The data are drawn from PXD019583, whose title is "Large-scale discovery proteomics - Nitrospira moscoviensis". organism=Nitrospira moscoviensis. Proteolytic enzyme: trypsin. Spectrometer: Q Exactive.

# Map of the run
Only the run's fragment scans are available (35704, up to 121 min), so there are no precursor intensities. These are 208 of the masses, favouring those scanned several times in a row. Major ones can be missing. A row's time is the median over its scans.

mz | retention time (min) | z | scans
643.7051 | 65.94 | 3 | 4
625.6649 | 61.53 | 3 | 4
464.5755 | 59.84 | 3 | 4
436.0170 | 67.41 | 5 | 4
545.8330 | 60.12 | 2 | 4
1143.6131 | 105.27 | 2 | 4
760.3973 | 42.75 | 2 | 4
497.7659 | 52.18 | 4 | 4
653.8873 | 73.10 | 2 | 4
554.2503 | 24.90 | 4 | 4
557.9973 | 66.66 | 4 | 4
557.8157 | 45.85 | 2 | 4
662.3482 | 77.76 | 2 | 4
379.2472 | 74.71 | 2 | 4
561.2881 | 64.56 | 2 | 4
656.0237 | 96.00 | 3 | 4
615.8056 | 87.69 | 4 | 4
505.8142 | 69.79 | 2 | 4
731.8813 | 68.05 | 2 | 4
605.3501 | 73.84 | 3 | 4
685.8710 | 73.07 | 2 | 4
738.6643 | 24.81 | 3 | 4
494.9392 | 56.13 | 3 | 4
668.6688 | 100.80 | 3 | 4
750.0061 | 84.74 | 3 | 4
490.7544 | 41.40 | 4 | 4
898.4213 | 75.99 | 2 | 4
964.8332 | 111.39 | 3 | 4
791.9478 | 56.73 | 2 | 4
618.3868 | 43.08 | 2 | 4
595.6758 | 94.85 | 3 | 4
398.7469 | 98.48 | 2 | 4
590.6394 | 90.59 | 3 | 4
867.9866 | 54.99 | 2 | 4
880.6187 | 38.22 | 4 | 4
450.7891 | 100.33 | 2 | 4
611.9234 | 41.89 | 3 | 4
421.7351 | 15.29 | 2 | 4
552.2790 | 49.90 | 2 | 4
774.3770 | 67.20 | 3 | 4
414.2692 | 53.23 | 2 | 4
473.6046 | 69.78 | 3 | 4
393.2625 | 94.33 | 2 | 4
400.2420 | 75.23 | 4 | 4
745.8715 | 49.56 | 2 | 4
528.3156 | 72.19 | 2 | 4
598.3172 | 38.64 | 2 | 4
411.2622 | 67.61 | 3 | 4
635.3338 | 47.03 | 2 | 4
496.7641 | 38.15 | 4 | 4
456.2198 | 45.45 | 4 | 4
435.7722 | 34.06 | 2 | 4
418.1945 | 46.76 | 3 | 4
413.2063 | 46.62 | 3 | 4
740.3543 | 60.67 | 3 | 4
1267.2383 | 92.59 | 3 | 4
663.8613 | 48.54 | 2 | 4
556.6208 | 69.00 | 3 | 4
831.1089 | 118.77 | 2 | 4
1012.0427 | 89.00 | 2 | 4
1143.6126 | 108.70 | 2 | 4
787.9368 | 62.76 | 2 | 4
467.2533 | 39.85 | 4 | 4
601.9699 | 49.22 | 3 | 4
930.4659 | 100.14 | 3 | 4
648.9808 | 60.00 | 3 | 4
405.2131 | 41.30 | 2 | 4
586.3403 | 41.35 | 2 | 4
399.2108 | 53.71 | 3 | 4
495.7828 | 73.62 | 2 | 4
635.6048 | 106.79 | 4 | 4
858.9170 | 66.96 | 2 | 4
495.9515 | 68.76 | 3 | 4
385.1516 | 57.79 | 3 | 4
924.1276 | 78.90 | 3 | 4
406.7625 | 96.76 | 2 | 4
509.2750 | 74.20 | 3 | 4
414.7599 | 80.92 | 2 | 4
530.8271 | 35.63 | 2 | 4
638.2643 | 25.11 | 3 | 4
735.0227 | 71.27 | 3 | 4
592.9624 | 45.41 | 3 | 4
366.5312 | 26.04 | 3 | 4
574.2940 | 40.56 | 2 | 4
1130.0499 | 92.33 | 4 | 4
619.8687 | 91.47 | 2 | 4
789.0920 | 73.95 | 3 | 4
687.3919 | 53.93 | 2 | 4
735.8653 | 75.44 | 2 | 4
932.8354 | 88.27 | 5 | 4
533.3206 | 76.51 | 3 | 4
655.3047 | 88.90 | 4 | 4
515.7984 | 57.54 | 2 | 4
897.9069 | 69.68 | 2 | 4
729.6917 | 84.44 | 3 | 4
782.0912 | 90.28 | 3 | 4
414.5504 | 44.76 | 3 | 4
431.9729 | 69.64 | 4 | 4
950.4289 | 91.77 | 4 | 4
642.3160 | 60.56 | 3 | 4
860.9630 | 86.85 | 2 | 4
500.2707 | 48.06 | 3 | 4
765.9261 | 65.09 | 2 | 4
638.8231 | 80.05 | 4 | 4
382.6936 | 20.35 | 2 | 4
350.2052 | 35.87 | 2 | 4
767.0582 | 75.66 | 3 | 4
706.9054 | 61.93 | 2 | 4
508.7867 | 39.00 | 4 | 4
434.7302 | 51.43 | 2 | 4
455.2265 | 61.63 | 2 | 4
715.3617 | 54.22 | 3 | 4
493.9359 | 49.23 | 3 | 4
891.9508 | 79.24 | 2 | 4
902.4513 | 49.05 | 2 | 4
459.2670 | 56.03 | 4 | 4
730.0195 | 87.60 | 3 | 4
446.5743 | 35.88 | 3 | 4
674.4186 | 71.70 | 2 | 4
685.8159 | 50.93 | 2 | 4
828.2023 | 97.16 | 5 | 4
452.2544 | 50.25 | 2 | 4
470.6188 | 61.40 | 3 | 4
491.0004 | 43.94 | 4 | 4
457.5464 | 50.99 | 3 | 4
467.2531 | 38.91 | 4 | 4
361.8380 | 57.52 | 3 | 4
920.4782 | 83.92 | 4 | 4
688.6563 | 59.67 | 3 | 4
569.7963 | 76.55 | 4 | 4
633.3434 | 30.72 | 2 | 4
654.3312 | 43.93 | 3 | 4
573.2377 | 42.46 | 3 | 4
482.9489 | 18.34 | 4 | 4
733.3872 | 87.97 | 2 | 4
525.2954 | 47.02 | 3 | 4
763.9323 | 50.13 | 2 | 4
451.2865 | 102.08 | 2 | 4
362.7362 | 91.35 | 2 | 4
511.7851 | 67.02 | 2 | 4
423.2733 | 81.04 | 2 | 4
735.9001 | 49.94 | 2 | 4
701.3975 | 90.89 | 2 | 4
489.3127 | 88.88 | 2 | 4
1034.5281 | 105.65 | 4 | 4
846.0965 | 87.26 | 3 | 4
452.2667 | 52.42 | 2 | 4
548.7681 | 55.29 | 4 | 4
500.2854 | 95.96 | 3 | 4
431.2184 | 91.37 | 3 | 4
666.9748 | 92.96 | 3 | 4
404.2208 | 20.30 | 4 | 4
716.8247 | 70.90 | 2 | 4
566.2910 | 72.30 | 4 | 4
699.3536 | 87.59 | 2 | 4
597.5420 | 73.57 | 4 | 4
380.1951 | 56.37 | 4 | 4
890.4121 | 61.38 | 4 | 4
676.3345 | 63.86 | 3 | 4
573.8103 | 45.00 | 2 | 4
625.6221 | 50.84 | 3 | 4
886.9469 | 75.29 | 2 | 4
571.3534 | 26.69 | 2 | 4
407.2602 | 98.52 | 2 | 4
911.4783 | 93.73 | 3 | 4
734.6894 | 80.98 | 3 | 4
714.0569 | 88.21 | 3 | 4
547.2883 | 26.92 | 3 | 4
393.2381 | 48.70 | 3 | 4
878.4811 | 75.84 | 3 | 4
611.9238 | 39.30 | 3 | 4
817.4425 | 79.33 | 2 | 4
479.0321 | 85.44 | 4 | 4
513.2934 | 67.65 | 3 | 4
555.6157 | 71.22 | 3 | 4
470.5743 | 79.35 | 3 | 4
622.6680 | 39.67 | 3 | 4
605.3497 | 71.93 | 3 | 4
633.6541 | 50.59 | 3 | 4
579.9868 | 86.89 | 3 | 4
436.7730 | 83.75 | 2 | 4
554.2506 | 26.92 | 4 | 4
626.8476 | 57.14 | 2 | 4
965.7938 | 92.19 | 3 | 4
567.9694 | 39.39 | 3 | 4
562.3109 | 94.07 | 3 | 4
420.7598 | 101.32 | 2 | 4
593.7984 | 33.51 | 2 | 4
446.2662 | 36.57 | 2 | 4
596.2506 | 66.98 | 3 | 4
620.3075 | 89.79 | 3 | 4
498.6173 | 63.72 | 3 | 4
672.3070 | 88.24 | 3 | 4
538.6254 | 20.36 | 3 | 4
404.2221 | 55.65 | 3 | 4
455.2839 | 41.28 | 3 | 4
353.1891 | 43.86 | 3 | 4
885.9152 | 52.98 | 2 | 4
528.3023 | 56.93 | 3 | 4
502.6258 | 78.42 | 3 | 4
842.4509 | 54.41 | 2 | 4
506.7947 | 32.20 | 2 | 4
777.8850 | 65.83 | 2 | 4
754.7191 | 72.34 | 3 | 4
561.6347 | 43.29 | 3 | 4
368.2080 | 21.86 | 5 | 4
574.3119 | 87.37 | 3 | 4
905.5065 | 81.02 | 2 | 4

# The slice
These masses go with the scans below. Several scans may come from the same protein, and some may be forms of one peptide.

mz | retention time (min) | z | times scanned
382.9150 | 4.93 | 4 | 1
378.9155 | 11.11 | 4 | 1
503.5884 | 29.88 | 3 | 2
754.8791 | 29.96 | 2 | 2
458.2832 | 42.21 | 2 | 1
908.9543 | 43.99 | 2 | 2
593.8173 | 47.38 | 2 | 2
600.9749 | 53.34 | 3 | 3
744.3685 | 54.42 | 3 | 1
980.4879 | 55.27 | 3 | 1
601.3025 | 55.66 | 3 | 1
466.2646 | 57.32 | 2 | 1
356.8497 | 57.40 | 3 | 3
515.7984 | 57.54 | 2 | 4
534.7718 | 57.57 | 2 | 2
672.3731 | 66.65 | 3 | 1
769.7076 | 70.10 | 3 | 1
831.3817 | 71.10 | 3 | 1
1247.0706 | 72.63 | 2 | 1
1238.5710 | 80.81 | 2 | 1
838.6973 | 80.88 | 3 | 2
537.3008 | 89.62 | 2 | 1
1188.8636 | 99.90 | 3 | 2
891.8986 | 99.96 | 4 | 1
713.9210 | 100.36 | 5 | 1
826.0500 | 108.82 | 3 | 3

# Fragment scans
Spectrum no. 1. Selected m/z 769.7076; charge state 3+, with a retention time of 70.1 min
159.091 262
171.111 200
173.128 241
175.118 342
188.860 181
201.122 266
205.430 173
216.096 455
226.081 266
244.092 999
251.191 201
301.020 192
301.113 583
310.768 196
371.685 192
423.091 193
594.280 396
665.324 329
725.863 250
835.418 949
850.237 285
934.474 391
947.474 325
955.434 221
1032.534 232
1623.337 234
Peptide: NEGISINELC(+57.02)DKVGLASSSASR
Match confidence: 90%
Protein: Putative transcriptional regulator, MarR family (NITMOv2_2255, A0A0K2GCI3)
Peak annotations: 171.111: int(GI); 173.128: int(IS-CO); 175.118: y1; 201.122: int(IS); 216.096: a2; 226.081: b2-H2O; 244.092: b2; 301.113: b3; 594.280: y6; 665.324: y7; 725.863: y14^2; 835.418: y9; 934.474: y10; 947.474: y18^2; 1032.534: y20^2

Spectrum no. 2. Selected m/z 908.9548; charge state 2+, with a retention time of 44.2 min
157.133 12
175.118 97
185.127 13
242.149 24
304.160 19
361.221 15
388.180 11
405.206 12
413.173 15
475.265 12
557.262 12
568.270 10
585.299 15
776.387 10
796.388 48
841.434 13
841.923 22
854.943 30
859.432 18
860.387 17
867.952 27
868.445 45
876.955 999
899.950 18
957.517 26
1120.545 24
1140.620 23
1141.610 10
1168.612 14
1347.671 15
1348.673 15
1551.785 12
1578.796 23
Peptide: LAGFGGLGQRPNPM(+15.99)TER
Match confidence: 90%
Protein: Uncharacterized protein (NITMOv2_1768, A0A0K2GB67)
Peak annotations: 157.133: a2; 175.118: y1; 185.127: b2; 242.149: b3; 304.160: y2; 388.180: y3-NH3; 405.206: y3; 796.388: y7-CH4SO; 860.387: y7; 876.955: p-CH4SO^2; 899.950: p-H2O^2; 957.517: b10; 1140.620: a12; 1168.612: b12; 1578.796: b16-CH4SO

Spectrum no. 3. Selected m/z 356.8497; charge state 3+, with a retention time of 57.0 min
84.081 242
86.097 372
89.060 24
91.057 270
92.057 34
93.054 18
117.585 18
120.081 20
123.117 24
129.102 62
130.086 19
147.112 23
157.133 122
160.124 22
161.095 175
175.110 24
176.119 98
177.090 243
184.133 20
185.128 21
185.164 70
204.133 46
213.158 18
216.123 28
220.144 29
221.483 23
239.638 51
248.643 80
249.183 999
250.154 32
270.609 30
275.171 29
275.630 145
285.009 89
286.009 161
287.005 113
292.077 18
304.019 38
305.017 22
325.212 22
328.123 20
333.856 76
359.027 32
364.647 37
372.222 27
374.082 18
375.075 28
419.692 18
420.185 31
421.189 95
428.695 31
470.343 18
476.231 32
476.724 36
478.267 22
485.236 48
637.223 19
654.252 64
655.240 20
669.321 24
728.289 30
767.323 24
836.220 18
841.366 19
Peptide: VLAIDFPAGK + a calcium ion in place of two protons (+37.947 Da) (site open)
Match confidence: 75%
Protein: Uncharacterized protein (NITMOv2_1768, A0A0K2GB67), if the peptide is right
Peak annotations: 84.081: immonium K-NH3; 86.097: immonium L/I; 120.081: immonium F; 129.102: y1-H2O; 130.086: y1-NH3; 147.112: y1; 185.164: a2; 204.133: y2; 213.158: b2; 275.171: y3; 328.123: y6-NH3^2; 372.222: y4; 419.692: y8-H2O^2; 420.185: y8-NH3^2; 428.695: y8^2; 476.231: y9-H2O^2; 476.724: y9-NH3^2; 485.236: y9^2; 654.252: y6-H2O; 655.240: y6-NH3

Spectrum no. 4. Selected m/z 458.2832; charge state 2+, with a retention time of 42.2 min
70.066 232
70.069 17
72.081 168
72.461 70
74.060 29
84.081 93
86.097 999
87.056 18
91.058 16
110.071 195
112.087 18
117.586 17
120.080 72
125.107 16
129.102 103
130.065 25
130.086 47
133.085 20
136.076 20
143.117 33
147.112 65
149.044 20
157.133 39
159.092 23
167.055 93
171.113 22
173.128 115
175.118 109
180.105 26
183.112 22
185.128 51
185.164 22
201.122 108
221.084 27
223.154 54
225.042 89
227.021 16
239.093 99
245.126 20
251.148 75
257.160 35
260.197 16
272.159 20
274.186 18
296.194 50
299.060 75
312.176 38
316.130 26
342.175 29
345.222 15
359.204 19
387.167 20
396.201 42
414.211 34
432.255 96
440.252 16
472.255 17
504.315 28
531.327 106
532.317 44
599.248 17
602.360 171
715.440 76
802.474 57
Peptide: LSLAVSAVR
Match confidence: 99%
Protein: Putative transcriptional regulator, MarR family (NITMOv2_2255, A0A0K2GCI3)
Peak annotations: 72.081: immonium V; 86.097: immonium L/I; 112.087: immonium R-NH3; 143.117: int(AV-CO); 157.133: int(LA-CO); 171.113: int(AV); 173.128: a2; 175.118: y1; 183.112: b2-H2O; 185.128: int(LA); 201.122: b2; 257.160: y2-NH3; 272.159: int(SLA); 274.186: y2; 296.194: b3-H2O; 345.222: y3; 432.255: y4; 531.327: y5; 602.360: y6; 715.440: y7; 802.474: y8

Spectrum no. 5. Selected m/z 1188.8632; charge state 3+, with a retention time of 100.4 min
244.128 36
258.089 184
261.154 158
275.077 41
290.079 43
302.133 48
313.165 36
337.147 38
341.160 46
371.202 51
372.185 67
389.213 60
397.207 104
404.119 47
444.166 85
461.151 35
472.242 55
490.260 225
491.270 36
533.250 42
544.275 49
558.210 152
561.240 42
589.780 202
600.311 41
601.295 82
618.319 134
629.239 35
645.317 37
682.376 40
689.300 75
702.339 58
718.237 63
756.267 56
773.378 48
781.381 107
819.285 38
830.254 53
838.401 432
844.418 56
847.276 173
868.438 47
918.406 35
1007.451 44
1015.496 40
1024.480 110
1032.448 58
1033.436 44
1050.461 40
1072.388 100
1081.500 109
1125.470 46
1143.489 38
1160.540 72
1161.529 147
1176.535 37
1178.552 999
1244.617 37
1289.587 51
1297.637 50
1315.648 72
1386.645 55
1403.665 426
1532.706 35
Peptide: GIVDSPIGEFTGAAPC(+57.02)WNC(+57.02)EPQPGWGYQTQNK
Match confidence: 99%
Protein: Uncharacterized protein (NITMOv2_1768, A0A0K2GB67)
Peak annotations: 244.128: y2-NH3; 258.089: int(PC(+57.02)); 261.154: y2; 290.079: int(C(+57.02)E); 302.133: int(VDS); 341.160: int(PGW); 371.202: y3-H2O; 372.185: y3-NH3; 389.213: y3; 397.207: int(PIGE); 404.119: int(NC(+57.02)E); 444.166: int(PC(+57.02)W); 472.242: b5; 490.260: y4; 544.275: int(PIGEF); 558.210: int(PC(+57.02)WN); 561.240: int(PGWGY); 589.780: y10^2; 600.311: y5-H2O; 601.295: y5-NH3; 618.319: y5; 682.376: b7; 689.300: int(PGWGYQ); 702.339: y12^2; 718.237: int(PC(+57.02)WNC(+57.02)); 781.381: y6; 838.401: y7; 868.438: b9; 1007.451: y8-NH3; 1024.480: y8; 1081.500: y9; 1125.470: y18^2; 1160.540: y10-H2O; 1161.529: y10-NH3; 1178.552: y10; 1244.617: b13; 1289.587: y11-NH3; 1297.637: b14-H2O; 1315.648: b14; 1386.645: y12-NH3; 1403.665: y12; 1532.706: y13

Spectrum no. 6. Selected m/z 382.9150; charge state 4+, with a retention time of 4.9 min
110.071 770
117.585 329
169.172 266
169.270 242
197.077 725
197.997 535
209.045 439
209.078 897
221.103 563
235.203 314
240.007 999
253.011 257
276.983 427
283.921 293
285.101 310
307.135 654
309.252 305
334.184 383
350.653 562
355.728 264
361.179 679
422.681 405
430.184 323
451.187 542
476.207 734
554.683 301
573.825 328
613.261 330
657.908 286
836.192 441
Peptide: M(+15.99)HLETGGSSHDEGR
Match confidence: 99%
Protein: Uncharacterized protein (NITMOv2_1768, A0A0K2GB67)
Peak annotations: 110.071: immonium H; 221.103: b2-CH4SO; 285.101: b2; 307.135: y5^2; 334.184: b3-CH4SO; 350.653: y6^2; 361.179: y3; 422.681: y8^2; 451.187: y9^2; 476.207: y4; 613.261: y5

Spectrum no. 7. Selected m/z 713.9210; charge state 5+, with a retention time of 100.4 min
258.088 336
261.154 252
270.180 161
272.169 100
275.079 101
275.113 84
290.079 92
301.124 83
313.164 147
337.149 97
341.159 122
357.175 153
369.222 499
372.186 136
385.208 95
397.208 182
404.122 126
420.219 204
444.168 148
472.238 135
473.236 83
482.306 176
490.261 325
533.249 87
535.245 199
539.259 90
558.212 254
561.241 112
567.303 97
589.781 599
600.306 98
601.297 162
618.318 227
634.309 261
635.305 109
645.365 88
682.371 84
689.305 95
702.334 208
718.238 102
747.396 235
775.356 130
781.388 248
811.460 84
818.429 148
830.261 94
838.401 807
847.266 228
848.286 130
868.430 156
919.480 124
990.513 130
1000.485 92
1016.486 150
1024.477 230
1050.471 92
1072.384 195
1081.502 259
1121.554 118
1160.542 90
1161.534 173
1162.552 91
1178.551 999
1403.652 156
Peptide: GIVDSPIGEFTGAAPC(+57.02)WNC(+57.02)EPQPGWGYQTQNK isolated at M+1
Match confidence: 80%
Alternatives: GIVDSPIGEFTGAAPC(+57.02)WN(+0.98)C(+57.02)EPQPGWGYQTQNK, probability 5%
The extra dalton could be deamidation or an isotope peak.
Protein: Uncharacterized protein (NITMOv2_1768, A0A0K2GB67)
Peak annotations (first sequence): 258.088: int(PC(+57.02)); 261.154: y2; 270.180: b3; 275.079: int(NC(+57.02)); 290.079: int(C(+57.02)E); 341.159: int(PGW); 372.186: y3-NH3; 385.208: b4; 397.208: int(PIGE); 404.122: int(NC(+57.02)E); 444.168: int(PC(+57.02)W); 472.238: b5; 473.236: y4-NH3; 490.261: y4; 558.212: int(PC(+57.02)WN); 561.241: int(PGWGY); 589.781: y10^2; 600.306: y5-H2O; 601.297: y5-NH3; 618.318: y5; 682.371: b7; 689.305: int(PGWGYQ); 702.334: y12^2; 718.238: int(PC(+57.02)WNC(+57.02)); 781.388: y6; 838.401: y7; 868.430: b9; 1024.477: y8; 1081.502: y9; 1160.542: y10-H2O; 1161.534: y10-NH3; 1178.551: y10; 1403.652: y12

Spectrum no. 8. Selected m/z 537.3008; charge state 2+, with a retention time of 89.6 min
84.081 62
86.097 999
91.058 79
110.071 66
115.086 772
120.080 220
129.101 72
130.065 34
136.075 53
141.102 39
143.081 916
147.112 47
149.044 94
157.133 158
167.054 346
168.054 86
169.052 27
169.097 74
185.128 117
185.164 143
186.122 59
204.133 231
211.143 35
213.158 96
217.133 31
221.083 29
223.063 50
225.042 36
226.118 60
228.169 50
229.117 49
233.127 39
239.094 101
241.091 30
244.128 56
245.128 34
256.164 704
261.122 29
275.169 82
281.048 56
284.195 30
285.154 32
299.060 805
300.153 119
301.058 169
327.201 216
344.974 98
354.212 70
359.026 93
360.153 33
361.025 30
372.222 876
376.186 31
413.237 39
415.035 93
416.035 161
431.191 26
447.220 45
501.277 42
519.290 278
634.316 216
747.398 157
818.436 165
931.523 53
Peptide: (+43.01)-VLAIDFPAGK
Match confidence: 90%
Protein: Uncharacterized protein (NITMOv2_1768, A0A0K2GB67)
Peak annotations: 84.081: immonium K-NH3; 86.097: immonium L/I; 115.086: a1; 120.080: immonium F; 129.101: y1-H2O; 141.102: int(PA-CO); 143.081: b1; 147.112: y1; 157.133: int(LA-CO); 169.097: int(PA); 185.128: int(LA); 186.122: y2-H2O; 204.133: y2; 217.133: int(FP-CO); 226.118: int(PAG); 228.169: a2; 229.117: int(ID); 245.128: int(FP); 256.164: b2; 275.169: y3; 300.153: int(AID); 327.201: b3; 354.212: y4-H2O; 360.153: int(DFP); 372.222: y4; 376.186: int(IDF); 413.237: int(LAID); 431.191: int(DFPA); 447.220: int(AIDF); 519.290: y5; 634.316: y6; 747.398: y7; 818.436: y8; 931.523: y9

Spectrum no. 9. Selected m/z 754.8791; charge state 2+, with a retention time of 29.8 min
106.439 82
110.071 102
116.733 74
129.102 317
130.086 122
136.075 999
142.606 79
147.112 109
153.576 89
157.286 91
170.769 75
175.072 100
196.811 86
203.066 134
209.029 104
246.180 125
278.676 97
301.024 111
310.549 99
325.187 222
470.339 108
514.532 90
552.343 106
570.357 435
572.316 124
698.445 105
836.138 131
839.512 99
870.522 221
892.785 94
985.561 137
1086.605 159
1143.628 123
Peptide: SDYGTDTAKPNLVK
Match confidence: 99%
Protein: Uncharacterized protein (NITMOv2_1768, A0A0K2GB67)
Peak annotations: 129.102: y1-H2O; 130.086: y1-NH3; 136.075: immonium Y; 147.112: y1; 175.072: a2; 203.066: b2; 246.180: y2; 325.187: int(PNL); 570.357: y5; 572.316: y11^2; 698.445: y6; 985.561: y9; 1086.605: y10; 1143.628: y11

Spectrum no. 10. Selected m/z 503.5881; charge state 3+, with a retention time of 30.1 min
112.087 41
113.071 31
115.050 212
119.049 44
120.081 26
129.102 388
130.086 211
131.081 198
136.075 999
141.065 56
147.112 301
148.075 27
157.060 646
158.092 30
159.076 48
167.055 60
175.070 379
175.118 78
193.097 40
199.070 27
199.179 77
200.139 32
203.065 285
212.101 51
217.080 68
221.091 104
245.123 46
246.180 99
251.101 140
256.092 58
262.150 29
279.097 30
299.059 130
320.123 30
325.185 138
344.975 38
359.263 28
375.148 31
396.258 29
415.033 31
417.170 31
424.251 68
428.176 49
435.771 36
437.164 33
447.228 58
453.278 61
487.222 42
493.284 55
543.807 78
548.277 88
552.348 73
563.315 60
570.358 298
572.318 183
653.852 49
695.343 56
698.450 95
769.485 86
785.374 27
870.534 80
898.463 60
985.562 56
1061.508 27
Same neutral mass as scan 9, in a different charge state and at about the same time. The peaks in common include that scan's b2, y1, y2, y5, y6, y9 and y11^2.
Peptide: SDYGTDTAKPNLVK
Match confidence: 99%
Protein: Uncharacterized protein (NITMOv2_1768, A0A0K2GB67)
Peak annotations: 129.102: y1-H2O; 130.086: y1-NH3; 131.081: int(GT-CO); 136.075: immonium Y; 141.065: int(GT-H2O); 147.112: y1; 159.076: int(GT); 175.070: a2; 193.097: int(YG-CO); 199.070: int(TD-H2O); 200.139: int(AK); 203.065: b2; 212.101: int(PN); 217.080: int(TD); 221.091: int(YG); 246.180: y2; 251.101: int(DY-CO); 279.097: int(DY); 325.185: int(PNL); 359.263: y3; 375.148: int(GTDT); 424.251: int(PNLV); 435.771: y8^2; 437.164: int(DYGT); 453.278: int(KPNL); 493.284: y9^2; 543.807: y10^2; 563.315: y11-H2O^2; 570.358: y5; 572.318: y11^2; 653.852: y12^2; 698.450: y6; 769.485: y7; 870.534: y8; 985.562: y9

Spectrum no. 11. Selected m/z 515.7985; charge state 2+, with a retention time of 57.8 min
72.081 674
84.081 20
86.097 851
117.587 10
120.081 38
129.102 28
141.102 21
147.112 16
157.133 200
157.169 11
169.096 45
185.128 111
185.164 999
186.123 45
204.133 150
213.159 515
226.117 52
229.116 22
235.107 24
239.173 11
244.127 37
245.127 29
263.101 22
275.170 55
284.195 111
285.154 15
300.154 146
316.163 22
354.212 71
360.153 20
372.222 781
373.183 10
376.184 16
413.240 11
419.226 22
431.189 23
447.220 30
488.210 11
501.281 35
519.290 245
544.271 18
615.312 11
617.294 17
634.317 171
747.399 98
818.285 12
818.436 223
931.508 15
Compared with scan 8, this peptide measures about 43.00 Da lighter. Recurring here: that scan's y1, y2, y3, y4, y5, y6, y7 and y8. Moved by the same mass: that scan's b2 to 213.159, b3 to 284.195.
Peptide: VLAIDFPAGK
Match confidence: 99%
Protein: Uncharacterized protein (NITMOv2_1768, A0A0K2GB67)
Peak annotations: 72.081: immonium V; 84.081: immonium K-NH3; 86.097: immonium L/I; 120.081: immonium F; 129.102: y1-H2O; 141.102: int(PA-CO); 147.112: y1; 157.133: int(LA-CO); 169.096: int(PA); 185.128: int(LA); 185.164: a2; 186.123: y2-H2O; 204.133: y2; 213.159: b2; 226.117: int(PAG); 229.116: int(ID); 235.107: int(DF-CO); 245.127: int(FP); 263.101: int(DF); 275.170: y3; 284.195: b3; 300.154: int(AID); 316.163: int(FPA); 354.212: y4-H2O; 360.153: int(DFP); 372.222: y4; 373.183: int(FPAG); 376.184: int(IDF); 413.240: int(LAID); 431.189: int(DFPA); 447.220: int(AIDF); 519.290: y5; 617.294: y6-NH3; 634.317: y6; 747.399: y7; 818.436: y8

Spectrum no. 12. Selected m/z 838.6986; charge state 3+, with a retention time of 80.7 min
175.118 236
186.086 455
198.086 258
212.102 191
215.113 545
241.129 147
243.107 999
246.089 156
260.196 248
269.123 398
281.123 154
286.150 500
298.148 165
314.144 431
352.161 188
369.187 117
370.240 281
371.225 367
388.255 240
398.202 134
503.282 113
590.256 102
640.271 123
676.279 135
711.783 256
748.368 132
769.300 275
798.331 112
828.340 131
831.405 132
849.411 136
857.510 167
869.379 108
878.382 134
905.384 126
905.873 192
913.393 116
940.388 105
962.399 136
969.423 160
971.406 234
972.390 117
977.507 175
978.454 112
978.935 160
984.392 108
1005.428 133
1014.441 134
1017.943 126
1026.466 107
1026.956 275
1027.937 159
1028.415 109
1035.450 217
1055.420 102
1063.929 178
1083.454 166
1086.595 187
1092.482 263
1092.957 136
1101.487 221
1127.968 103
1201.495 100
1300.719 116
Peptide: AGGGAMNSLTVYFDDKTNMDQLK with a calcium ion in place of two protons (+37.947 Da) (unlocalised)
Match confidence: 90%
Protein: Uncharacterized protein (NITMOv2_1768, A0A0K2GB67)
Peak annotations: 186.086: b3; 215.113: a4; 243.107: b4; 246.089: int(MN); 260.196: y2; 286.150: a5; 314.144: b5; 371.225: y3-NH3; 388.255: y3; 503.282: y4; 748.368: y6; 831.405: y7-H2O; 849.411: y7; 869.379: y14-H2O^2; 878.382: y14^2; 969.423: y16-H2O^2; 977.507: y8; 978.454: y16^2; 1026.466: y17-H2O^2; 1026.956: y17-NH3^2; 1035.450: y17^2; 1055.420: b20-NH3^2; 1063.929: b20^2; 1092.482: y18-NH3^2; 1127.968: b21^2

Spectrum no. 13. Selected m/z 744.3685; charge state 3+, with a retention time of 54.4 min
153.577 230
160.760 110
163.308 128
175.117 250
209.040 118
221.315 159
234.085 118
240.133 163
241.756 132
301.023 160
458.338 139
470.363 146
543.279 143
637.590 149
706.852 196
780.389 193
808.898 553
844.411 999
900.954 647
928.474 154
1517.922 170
Peptide: GN(+0.98)EKLAGFGGLGQRPNPMTER isolated at M+1
Match confidence: 90%
Protein: Uncharacterized protein (NITMOv2_1768, A0A0K2GB67)
Peak annotations: 175.117: y1; 543.279: b5; 706.852: y13^2; 780.389: y14^2; 808.898: y15^2; 844.411: y7; 900.954: y17^2

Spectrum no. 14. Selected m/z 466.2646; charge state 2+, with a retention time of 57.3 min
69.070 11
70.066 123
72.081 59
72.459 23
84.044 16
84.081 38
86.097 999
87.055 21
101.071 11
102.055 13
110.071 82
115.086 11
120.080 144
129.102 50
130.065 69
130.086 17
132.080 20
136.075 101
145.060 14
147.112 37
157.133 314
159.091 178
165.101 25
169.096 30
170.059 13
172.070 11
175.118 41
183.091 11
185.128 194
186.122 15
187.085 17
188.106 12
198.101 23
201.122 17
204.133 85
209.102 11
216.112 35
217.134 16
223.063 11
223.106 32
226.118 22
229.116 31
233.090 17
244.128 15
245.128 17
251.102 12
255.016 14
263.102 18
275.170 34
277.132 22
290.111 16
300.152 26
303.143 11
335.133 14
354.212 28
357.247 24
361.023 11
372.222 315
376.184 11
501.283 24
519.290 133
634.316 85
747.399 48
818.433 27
Compared with scan 11, the neutral mass is about 99.07 Da lighter. Recurring here: that scan's y1, y2, y3, y4, y5, y6, y7 and y8. Moved by the same mass: scan 11's b3 to 185.128 (b2 here).
Peptide: LAIDFPAGK
Match confidence: 99%
Protein: Uncharacterized protein (NITMOv2_1768, A0A0K2GB67)
Peak annotations: 70.066: immonium P; 84.081: immonium K-NH3; 86.097: immonium L/I; 120.080: immonium F; 129.102: y1-H2O; 130.086: y1-NH3; 147.112: y1; 157.133: a2; 169.096: int(PA); 185.128: b2; 186.122: y2-H2O; 201.122: int(ID-CO); 204.133: y2; 217.134: int(FP-CO); 226.118: int(PAG); 229.116: int(ID); 245.128: int(FP); 263.102: int(DF); 275.170: y3; 300.152: int(AID); 354.212: y4-H2O; 372.222: y4; 376.184: int(IDF); 519.290: y5; 634.316: y6; 747.399: y7; 818.433: y8

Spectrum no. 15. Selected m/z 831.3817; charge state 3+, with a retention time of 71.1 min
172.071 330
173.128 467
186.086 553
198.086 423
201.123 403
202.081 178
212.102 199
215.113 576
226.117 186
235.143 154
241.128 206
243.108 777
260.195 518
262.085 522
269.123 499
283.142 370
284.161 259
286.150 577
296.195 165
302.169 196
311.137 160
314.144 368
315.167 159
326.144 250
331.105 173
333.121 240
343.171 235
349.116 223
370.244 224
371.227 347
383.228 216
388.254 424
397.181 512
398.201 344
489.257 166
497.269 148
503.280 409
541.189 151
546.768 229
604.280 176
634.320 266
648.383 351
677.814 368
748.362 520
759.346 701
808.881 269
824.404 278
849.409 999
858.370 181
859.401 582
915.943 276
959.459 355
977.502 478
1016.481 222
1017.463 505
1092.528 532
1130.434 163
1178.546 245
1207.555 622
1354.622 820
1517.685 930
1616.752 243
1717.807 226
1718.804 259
Relative to scan 12, this peptide measures about 21.95 Da lighter. Shared peaks include that scan's b4, b5, y2, y3, y4, y6, y7 and y8.
Peptide: AGGGAM(+15.99)NSLTVYFDDKTNMDQLK
Match confidence: 99%
Protein: Uncharacterized protein (NITMOv2_1768, A0A0K2GB67)
Peak annotations: 172.071: int(GGG); 173.128: int(SL-CO); 186.086: b3; 201.123: int(SL); 202.081: int(NS); 215.113: a4; 243.108: b4; 260.195: y2; 262.085: int(M(+15.99)N); 283.142: int(YF-CO); 284.161: int(SLT-H2O); 286.150: a5; 302.169: int(SLT); 311.137: int(YF); 314.144: b5; 315.167: int(NSL); 331.105: int(M(+15.99)NS-H2O); 333.121: int(AM(+15.99)N); 349.116: int(M(+15.99)NS); 370.244: y3-H2O; 371.227: y3-NH3; 388.254: y3; 397.181: b6-CH4SO; 489.257: y8^2; 503.280: y4; 541.189: int(YFDD); 546.768: y9^2; 604.280: y10^2; 634.320: y5; 677.814: y11^2; 748.362: y6; 759.346: y12^2; 808.881: y13^2; 849.409: y7; 858.370: b10-H2O; 859.401: y14^2; 915.943: y15^2; 959.459: y16^2; 977.502: y8; 1016.481: y17^2; 1092.528: y9; 1207.555: y10; 1354.622: y11; 1517.685: y12; 1616.752: y13; 1717.807: y14; 1718.804: y14+i

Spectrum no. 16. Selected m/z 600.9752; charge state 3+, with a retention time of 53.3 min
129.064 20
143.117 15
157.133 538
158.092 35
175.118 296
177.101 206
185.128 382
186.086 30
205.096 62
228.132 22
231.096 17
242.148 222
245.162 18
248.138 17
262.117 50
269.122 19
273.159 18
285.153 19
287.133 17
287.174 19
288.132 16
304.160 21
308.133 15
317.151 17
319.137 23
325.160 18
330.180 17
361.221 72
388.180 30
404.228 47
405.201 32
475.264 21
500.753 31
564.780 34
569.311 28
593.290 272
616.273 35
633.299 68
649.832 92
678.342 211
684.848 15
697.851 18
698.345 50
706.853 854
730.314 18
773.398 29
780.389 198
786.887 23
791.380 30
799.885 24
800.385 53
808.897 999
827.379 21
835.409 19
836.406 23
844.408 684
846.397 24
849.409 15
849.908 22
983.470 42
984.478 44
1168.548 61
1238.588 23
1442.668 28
Against scan 2, the neutral mass is about 15.99 Da lighter. The peaks in common include scan 2's b2, b3, y1 and y2.
Peptide: LAGFGGLGQRPNPMTER
Match confidence: 99%
Protein: Uncharacterized protein (NITMOv2_1768, A0A0K2GB67)
Peak annotations: 129.064: int(AG); 157.133: a2; 158.092: y1-NH3; 175.118: y1; 177.101: int(GF-CO); 185.128: b2; 186.086: int(GQ); 205.096: int(GF); 228.132: int(GGL); 231.096: int(TE); 242.148: b3; 262.117: int(GFG); 285.153: int(GGLG); 287.133: y2-NH3; 304.160: y2; 317.151: y5^2; 319.137: int(GFGG); 388.180: y3-NH3; 500.753: y8^2; 564.780: y9^2; 593.290: y10^2; 616.273: y5-NH3; 633.299: y5; 649.832: y11^2; 678.342: y12^2; 697.851: y13-H2O^2; 698.345: y13-NH3^2; 706.853: y13^2; 730.314: y6-NH3; 780.389: y14^2; 799.885: y15-H2O^2; 800.385: y15-NH3^2; 808.897: y15^2; 835.409: y16-H2O^2; 983.470: y8-NH3; 984.478: y8-NH3+i; 1168.548: y10-NH3

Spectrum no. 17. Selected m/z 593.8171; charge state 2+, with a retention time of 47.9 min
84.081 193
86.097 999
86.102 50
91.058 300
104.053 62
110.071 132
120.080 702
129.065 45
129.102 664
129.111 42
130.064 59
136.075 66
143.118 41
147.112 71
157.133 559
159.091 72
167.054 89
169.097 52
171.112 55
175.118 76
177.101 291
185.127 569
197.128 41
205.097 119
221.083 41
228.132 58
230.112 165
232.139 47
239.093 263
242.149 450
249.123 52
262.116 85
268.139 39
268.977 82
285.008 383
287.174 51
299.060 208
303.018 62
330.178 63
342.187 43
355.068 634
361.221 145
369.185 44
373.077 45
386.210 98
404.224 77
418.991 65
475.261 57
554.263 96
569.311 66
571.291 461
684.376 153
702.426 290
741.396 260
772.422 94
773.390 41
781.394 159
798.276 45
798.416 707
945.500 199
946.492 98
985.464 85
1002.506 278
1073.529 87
Against scan 2, this peptide measures about 630.28 Da lighter. The peaks in common include scan 2's b2 and b3. Moved by the same mass: scan 2's y7 to 230.112 (y2 here).
Peptide: LAGFGGLGQRPN
Match confidence: 99%
Protein: Uncharacterized protein (NITMOv2_1768, A0A0K2GB67)
Peak annotations: 86.097: immonium L/I; 120.080: immonium F; 129.065: int(AG); 129.111: immonium R; 143.118: int(GL-CO); 157.133: a2; 171.112: int(GL); 177.101: int(GF-CO); 185.127: b2; 205.097: int(GF); 228.132: int(GGL); 230.112: y2; 242.149: b3; 262.116: int(GFG); 342.187: int(GQR); 369.185: y3-NH3; 386.210: y3; 554.263: y5-NH3; 571.291: y5; 684.376: y6; 741.396: y7; 781.394: y8-NH3; 798.416: y8; 1002.506: y10

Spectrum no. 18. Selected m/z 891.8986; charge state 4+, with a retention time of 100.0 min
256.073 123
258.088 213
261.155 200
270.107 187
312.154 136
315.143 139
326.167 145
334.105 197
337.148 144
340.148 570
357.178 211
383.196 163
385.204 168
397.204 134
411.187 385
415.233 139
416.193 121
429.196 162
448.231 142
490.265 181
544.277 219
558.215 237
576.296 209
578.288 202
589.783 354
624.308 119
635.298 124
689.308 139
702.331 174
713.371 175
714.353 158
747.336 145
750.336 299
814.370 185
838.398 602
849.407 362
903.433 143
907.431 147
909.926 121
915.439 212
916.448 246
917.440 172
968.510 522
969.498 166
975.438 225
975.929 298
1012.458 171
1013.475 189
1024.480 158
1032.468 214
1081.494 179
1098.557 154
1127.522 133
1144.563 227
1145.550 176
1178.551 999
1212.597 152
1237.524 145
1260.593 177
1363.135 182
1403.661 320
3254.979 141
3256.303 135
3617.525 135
Same neutral mass as scan 5, in a different charge state and at about the same time. Recurring here: scan 5's y4, y7, y8, y9, y10, y10^2, y12 and y12^2.
Peptide: GIVDSPIGEFTGAAPC(+57.02)WNC(+57.02)EPQPGWGYQTQNK
Match confidence: 90%
Protein: Uncharacterized protein (NITMOv2_1768, A0A0K2GB67)
Peak annotations: 261.155: y2; 385.204: b4; 397.204: int(PIGE); 411.187: y7-NH3^2; 490.265: y4; 544.277: int(PIGEF); 589.783: y10^2; 702.331: y12^2; 838.398: y7; 1024.480: y8; 1081.494: y9; 1098.557: b11-H2O; 1178.551: y10; 1403.661: y12

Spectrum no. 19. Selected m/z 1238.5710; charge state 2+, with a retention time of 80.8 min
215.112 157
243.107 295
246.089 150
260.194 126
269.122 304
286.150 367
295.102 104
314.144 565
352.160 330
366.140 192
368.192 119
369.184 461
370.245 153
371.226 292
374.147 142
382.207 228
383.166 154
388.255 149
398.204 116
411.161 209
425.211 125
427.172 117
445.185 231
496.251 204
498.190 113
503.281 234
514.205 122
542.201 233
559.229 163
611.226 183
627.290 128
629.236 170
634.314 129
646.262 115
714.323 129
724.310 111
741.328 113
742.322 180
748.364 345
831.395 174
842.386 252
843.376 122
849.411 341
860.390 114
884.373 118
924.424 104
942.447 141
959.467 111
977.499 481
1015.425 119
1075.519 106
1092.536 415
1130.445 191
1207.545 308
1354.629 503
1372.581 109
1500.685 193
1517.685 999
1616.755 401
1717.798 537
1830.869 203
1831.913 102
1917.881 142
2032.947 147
Compared with scan 15, the neutral mass is about 16.00 Da lighter. The peaks in common include that scan's y7, y8, y9, y10, y11, y12, y13 and y14.
Peptide: AGGGAMNSLTVYFDDKTNMDQLK
Match confidence: 99%
Protein: Uncharacterized protein (NITMOv2_1768, A0A0K2GB67)
Peak annotations: 215.112: a4; 243.107: b4; 246.089: int(MN); 260.194: y2; 286.150: a5; 314.144: b5; 370.245: y3-H2O; 371.226: y3-NH3; 374.147: int(GAMN); 388.255: y3; 427.172: b6-H2O; 445.185: b6; 503.281: y4; 542.201: b7-NH3; 559.229: b7; 629.236: b8-NH3; 634.314: y5; 646.262: b8; 741.328: b9-H2O; 742.322: b9-NH3; 748.364: y6; 831.395: y7-H2O; 842.386: b10-H2O; 843.376: b10-NH3; 849.411: y7; 860.390: b10; 942.447: b11-NH3; 959.467: b11; 977.499: y8; 1075.519: y9-NH3; 1092.536: y9; 1207.545: y10; 1354.629: y11; 1500.685: y12-NH3; 1517.685: y12; 1616.755: y13; 1717.798: y14; 1830.869: y15

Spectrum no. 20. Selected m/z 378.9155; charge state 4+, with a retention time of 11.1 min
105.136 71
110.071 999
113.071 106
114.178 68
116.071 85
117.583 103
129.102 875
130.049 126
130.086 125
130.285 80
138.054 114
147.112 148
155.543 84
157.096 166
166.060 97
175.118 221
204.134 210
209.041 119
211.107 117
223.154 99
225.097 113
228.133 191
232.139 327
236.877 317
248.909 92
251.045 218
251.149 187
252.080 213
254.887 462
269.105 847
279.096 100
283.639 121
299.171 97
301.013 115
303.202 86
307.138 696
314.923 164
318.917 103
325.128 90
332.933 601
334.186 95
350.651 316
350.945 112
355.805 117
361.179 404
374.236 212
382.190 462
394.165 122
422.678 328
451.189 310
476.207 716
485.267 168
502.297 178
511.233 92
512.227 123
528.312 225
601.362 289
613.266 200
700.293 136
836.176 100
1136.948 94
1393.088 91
Relative to scan 6, this peptide measures about 16.00 Da lighter. The peaks in common include that scan's y3, y4, y5, y5^2, y6^2, y8^2 and y9^2. Shifted by that mass: scan 6's b2 to 269.105.
Peptide: MHLETGGSSHDEGR
Match confidence: 99%
Protein: Uncharacterized protein (NITMOv2_1768, A0A0K2GB67)
Peak annotations: 110.071: immonium H; 175.118: y1; 223.154: int(HL-CO); 225.097: int(SH); 232.139: y2; 251.149: int(HL); 269.105: b2; 307.138: y5^2; 350.651: y6^2; 361.179: y3; 382.190: b3; 394.165: y7^2; 422.678: y8^2; 451.189: y9^2; 476.207: y4; 511.233: b4; 613.266: y5; 700.293: y6

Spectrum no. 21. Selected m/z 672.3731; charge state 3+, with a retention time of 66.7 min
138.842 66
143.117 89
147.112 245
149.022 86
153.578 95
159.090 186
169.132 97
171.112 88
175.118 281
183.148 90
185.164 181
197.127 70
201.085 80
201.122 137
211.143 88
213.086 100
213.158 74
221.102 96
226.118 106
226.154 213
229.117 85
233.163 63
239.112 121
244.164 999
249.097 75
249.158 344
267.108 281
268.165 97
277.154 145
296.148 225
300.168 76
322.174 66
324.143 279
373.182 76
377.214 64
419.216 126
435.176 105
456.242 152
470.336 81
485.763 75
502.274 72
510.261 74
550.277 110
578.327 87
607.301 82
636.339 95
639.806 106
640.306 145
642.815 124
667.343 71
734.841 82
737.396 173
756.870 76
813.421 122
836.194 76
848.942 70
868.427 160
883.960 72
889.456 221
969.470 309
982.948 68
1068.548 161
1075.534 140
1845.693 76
Peptide: HWLNKPGLGLVETLPDPK isolated at M+1
Match confidence: 90%
Protein: Putative transcriptional regulator, MarR family (NITMOv2_2255, A0A0K2GCI3)
Peak annotations: 147.112: y1; 159.090: immonium W; 226.154: y2-H2O; 244.164: y2; 268.165: int(PGL); 296.148: a2; 324.143: b2; 419.216: b3-H2O; 456.242: y4; 502.274: b9^2

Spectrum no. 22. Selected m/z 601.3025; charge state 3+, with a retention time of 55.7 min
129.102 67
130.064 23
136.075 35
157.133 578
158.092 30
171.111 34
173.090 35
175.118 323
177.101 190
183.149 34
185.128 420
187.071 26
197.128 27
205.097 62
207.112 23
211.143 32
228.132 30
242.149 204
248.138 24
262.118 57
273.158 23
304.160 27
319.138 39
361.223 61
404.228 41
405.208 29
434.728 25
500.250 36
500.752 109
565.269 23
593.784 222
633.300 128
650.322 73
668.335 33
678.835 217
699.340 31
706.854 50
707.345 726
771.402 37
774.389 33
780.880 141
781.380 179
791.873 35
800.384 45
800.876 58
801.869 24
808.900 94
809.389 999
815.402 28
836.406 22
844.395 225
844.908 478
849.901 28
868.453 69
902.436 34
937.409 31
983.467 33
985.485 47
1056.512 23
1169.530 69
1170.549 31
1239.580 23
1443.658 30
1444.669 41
Compared with scan 16, the neutral mass is about 0.98 Da heavier. Recurring here: scan 16's b2, b3, y1, y2, y5 and y8^2. Shifted by that mass, divided by the ion's charge: that scan's y9^2 to 565.269, y10^2 to 593.784, y11^2 to 650.322, y12^2 to 678.835, y13^2 to 707.345.
Peptide: LAGFGGLGQ(+0.98)RPNPMTER
Match confidence: 99%
Protein: Uncharacterized protein (NITMOv2_1768, A0A0K2GB67)
Peak annotations: 157.133: a2; 158.092: y1-NH3; 171.111: int(GL); 175.118: y1; 177.101: int(GF-CO); 185.128: b2; 187.071: int(GQ(+0.98)); 205.097: int(GF); 228.132: int(GGL); 242.149: b3; 262.118: int(GFG); 304.160: y2; 319.138: int(GFGG); 405.208: y3; 500.752: y8^2; 565.269: y9^2; 593.784: y10^2; 633.300: y5; 650.322: y11^2; 678.835: y12^2; 707.345: y13^2; 780.880: y14^2; 781.380: y14^2+i; 800.384: y15-H2O^2; 800.876: y15-NH3^2; 809.389: y15^2; 844.395: y7; 844.908: y16^2; 983.467: y8-NH3; 1169.530: y10-NH3

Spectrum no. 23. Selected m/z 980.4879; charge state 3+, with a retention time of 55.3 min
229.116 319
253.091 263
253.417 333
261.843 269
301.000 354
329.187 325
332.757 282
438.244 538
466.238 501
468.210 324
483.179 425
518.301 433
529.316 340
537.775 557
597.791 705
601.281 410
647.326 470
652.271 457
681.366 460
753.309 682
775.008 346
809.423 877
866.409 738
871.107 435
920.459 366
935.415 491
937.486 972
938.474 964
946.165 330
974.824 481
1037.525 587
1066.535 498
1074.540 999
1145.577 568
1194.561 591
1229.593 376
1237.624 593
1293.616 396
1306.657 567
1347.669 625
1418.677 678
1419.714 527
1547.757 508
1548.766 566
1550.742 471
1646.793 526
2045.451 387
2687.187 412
Peptide: TLNHGDDISLQVVEATTAHQQYGTGRK
Match confidence: 99%
Protein: Uncharacterized protein (NITMOv2_1768, A0A0K2GB67)
Peak annotations: 229.116: int(DI); 329.187: b3; 438.244: a4; 466.238: b4; 468.210: b9-H2O^2; 518.301: y5; 537.775: y9^2; 597.791: b11^2; 647.326: b12^2; 681.366: y6; 753.309: b7; 809.423: y7; 866.409: b8; 920.459: y8-NH3; 935.415: b9-H2O; 937.486: y8; 974.824: p-NH3^3; 1037.525: y19^2; 1066.535: b10; 1074.540: y9; 1145.577: y10; 1194.561: b11; 1229.593: y11-NH3; 1237.624: y23^2; 1347.669: y12; 1419.714: y26^2; 1547.757: y14; 1548.766: y14+i; 1646.793: y15

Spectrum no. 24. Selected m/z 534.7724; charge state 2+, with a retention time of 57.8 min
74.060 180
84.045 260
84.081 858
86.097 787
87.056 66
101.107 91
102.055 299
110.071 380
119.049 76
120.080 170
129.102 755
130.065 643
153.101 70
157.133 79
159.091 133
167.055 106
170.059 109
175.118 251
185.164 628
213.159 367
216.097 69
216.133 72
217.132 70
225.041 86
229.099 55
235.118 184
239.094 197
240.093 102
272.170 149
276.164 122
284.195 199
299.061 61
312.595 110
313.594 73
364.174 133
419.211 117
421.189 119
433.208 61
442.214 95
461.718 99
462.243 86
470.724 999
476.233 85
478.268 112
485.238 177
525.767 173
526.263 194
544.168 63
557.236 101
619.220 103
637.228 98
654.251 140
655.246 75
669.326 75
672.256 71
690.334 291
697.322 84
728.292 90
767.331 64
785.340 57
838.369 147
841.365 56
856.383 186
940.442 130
Against scan 11, this peptide measures about 37.95 Da heavier. The peaks in common include scan 11's b2 and b3. Moved by the same mass: scan 11's y7 to 785.340, y8 to 856.383.
Peptide: VLAIDFPAGK plus a calcium ion in place of two protons (+37.947 Da), site not determined
Match confidence: 90%
Protein: Uncharacterized protein (NITMOv2_1768, A0A0K2GB67)
Peak annotations: 84.081: immonium K-NH3; 86.097: immonium L/I; 101.107: immonium K; 120.080: immonium F; 129.102: y1-H2O; 185.164: a2; 213.159: b2; 284.195: b3; 476.233: y9-H2O^2; 485.238: y9^2; 525.767: p-H2O^2; 526.263: p-NH3^2; 654.251: y6-H2O; 669.326: a6; 697.322: b6; 767.331: y7-H2O; 785.340: y7; 838.369: y8-H2O; 856.383: y8

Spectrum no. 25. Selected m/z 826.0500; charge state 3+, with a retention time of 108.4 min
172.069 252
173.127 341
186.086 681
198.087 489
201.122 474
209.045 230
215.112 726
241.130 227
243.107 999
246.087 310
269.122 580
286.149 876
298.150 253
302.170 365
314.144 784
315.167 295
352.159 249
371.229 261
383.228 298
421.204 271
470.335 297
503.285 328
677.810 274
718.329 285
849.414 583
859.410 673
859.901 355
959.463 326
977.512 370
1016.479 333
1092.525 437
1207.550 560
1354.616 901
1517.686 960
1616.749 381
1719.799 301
The same neutral mass as scan 19, in a different charge state, but 28 min later. Shared peaks include scan 19's y4, y7, y8, y9, y10, y11, y12 and y13.
Peptide: AGGGAMNSLTVYFDDKTNMDQLK
Match confidence: 99%
Protein: Uncharacterized protein (NITMOv2_1768, A0A0K2GB67)
Peak annotations: 172.069: int(GGG); 173.127: int(SL-CO); 186.086: b3; 201.122: int(SL); 215.112: a4; 243.107: b4; 246.087: int(MN); 286.149: a5; 302.170: int(SLT); 314.144: b5; 315.167: int(NSL); 371.229: y3-NH3; 503.285: y4; 677.810: y11^2; 849.414: y7; 859.410: y14^2; 959.463: b11; 977.512: y8; 1016.479: y17^2; 1092.525: y9; 1207.550: y10; 1354.616: y11; 1517.686: y12; 1616.749: y13

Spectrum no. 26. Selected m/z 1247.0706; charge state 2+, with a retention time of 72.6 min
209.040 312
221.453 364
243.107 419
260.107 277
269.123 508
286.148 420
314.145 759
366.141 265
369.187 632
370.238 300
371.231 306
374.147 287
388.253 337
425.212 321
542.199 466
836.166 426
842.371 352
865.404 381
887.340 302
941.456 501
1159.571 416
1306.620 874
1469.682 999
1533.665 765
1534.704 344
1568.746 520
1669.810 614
Peptide: AGGGAMNSLTVYFDDKTNM(+15.99)DQLK isolated at M+1
Match confidence: 60%
Protein: Uncharacterized protein (NITMOv2_1768, A0A0K2GB67), if the peptide is right
Peak annotations: 243.107: b4; 260.107: int(GAM); 286.148: a5; 314.145: b5; 371.231: y3-NH3; 374.147: int(GAMN); 388.253: y3; 542.199: b7-NH3; 842.371: b10-H2O; 865.404: y7; 1306.620: y11-CH4SO; 1469.682: y12-CH4SO; 1533.665: y12; 1568.746: y13-CH4SO

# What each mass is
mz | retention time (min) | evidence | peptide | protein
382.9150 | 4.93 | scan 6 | M(+15.99)HLETGGSSHDEGR | Uncharacterized protein (A0A0K2GB67)
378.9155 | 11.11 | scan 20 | MHLETGGSSHDEGR | Uncharacterized protein (A0A0K2GB67)
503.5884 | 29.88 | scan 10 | SDYGTDTAKPNLVK | Uncharacterized protein (A0A0K2GB67)
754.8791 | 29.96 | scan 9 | SDYGTDTAKPNLVK | Uncharacterized protein (A0A0K2GB67)
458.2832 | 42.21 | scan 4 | LSLAVSAVR | Putative transcriptional regulator, MarR family (A0A0K2GCI3)
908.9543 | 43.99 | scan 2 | LAGFGGLGQRPNPM(+15.99)TER | Uncharacterized protein (A0A0K2GB67)
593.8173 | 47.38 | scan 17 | LAGFGGLGQRPN | Uncharacterized protein (A0A0K2GB67)
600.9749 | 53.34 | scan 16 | LAGFGGLGQRPNPMTER | Uncharacterized protein (A0A0K2GB67)
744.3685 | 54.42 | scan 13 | GN(+0.98)EKLAGFGGLGQRPNPMTER isolated at M+1 | Uncharacterized protein (A0A0K2GB67)
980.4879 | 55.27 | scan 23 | TLNHGDDISLQVVEATTAHQQYGTGRK | Uncharacterized protein (A0A0K2GB67)
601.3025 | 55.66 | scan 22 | LAGFGGLGQ(+0.98)RPNPMTER | Uncharacterized protein (A0A0K2GB67)
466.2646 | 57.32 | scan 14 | LAIDFPAGK | Uncharacterized protein (A0A0K2GB67)
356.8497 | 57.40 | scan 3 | VLAIDFPAGK with a calcium ion in place of two protons (+37.947 Da) (unlocalised) (uncertain) | Uncharacterized protein (A0A0K2GB67), if the peptide is right
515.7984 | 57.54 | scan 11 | VLAIDFPAGK | Uncharacterized protein (A0A0K2GB67)
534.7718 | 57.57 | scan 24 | VLAIDFPAGK and a calcium ion in place of two protons (+37.947 Da), position not fixed by the fragments | Uncharacterized protein (A0A0K2GB67)
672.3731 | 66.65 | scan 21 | HWLNKPGLGLVETLPDPK isolated at M+1 | Putative transcriptional regulator, MarR family (A0A0K2GCI3)
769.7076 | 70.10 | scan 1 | NEGISINELC(+57.02)DKVGLASSSASR | Putative transcriptional regulator, MarR family (A0A0K2GCI3)
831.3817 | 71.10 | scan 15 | AGGGAM(+15.99)NSLTVYFDDKTNMDQLK | Uncharacterized protein (A0A0K2GB67)
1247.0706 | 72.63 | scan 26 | AGGGAMNSLTVYFDDKTNM(+15.99)DQLK isolated at M+1 (uncertain) | Uncharacterized protein (A0A0K2GB67), if the peptide is right
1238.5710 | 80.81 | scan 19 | AGGGAMNSLTVYFDDKTNMDQLK | Uncharacterized protein (A0A0K2GB67)
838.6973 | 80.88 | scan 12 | AGGGAMNSLTVYFDDKTNMDQLK + a calcium ion in place of two protons (+37.947 Da) (site open) | Uncharacterized protein (A0A0K2GB67)
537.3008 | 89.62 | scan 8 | (+43.01)-VLAIDFPAGK | Uncharacterized protein (A0A0K2GB67)
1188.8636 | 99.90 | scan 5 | GIVDSPIGEFTGAAPC(+57.02)WNC(+57.02)EPQPGWGYQTQNK | Uncharacterized protein (A0A0K2GB67)
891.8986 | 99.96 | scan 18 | GIVDSPIGEFTGAAPC(+57.02)WNC(+57.02)EPQPGWGYQTQNK | Uncharacterized protein (A0A0K2GB67)
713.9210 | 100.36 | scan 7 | GIVDSPIGEFTGAAPC(+57.02)WNC(+57.02)EPQPGWGYQTQNK isolated at M+1 (uncertain) | Uncharacterized protein (A0A0K2GB67)
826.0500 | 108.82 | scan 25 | AGGGAMNSLTVYFDDKTNMDQLK | Uncharacterized protein (A0A0K2GB67)

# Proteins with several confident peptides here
- Scans 1, 4 and 21: 3 peptides of Putative transcriptional regulator, MarR family (NITMOv2_2255, A0A0K2GCI3). These scans cover residues 8-16, 36-57 and 66-83 of its 112 residues.
- Scans 2, 5, 6, 7, 8, 9, 10, 11, 12, 13, 14, 15, 16, 17, 18, 19, 20, 22, 23, 24 and 25: 10 peptides of Uncharacterized protein (NITMOv2_1768, A0A0K2GB67). These scans cover residues 73-146, 156-176 and 200-245 of its 248 residues. Scans 3 and 26 may belong here too.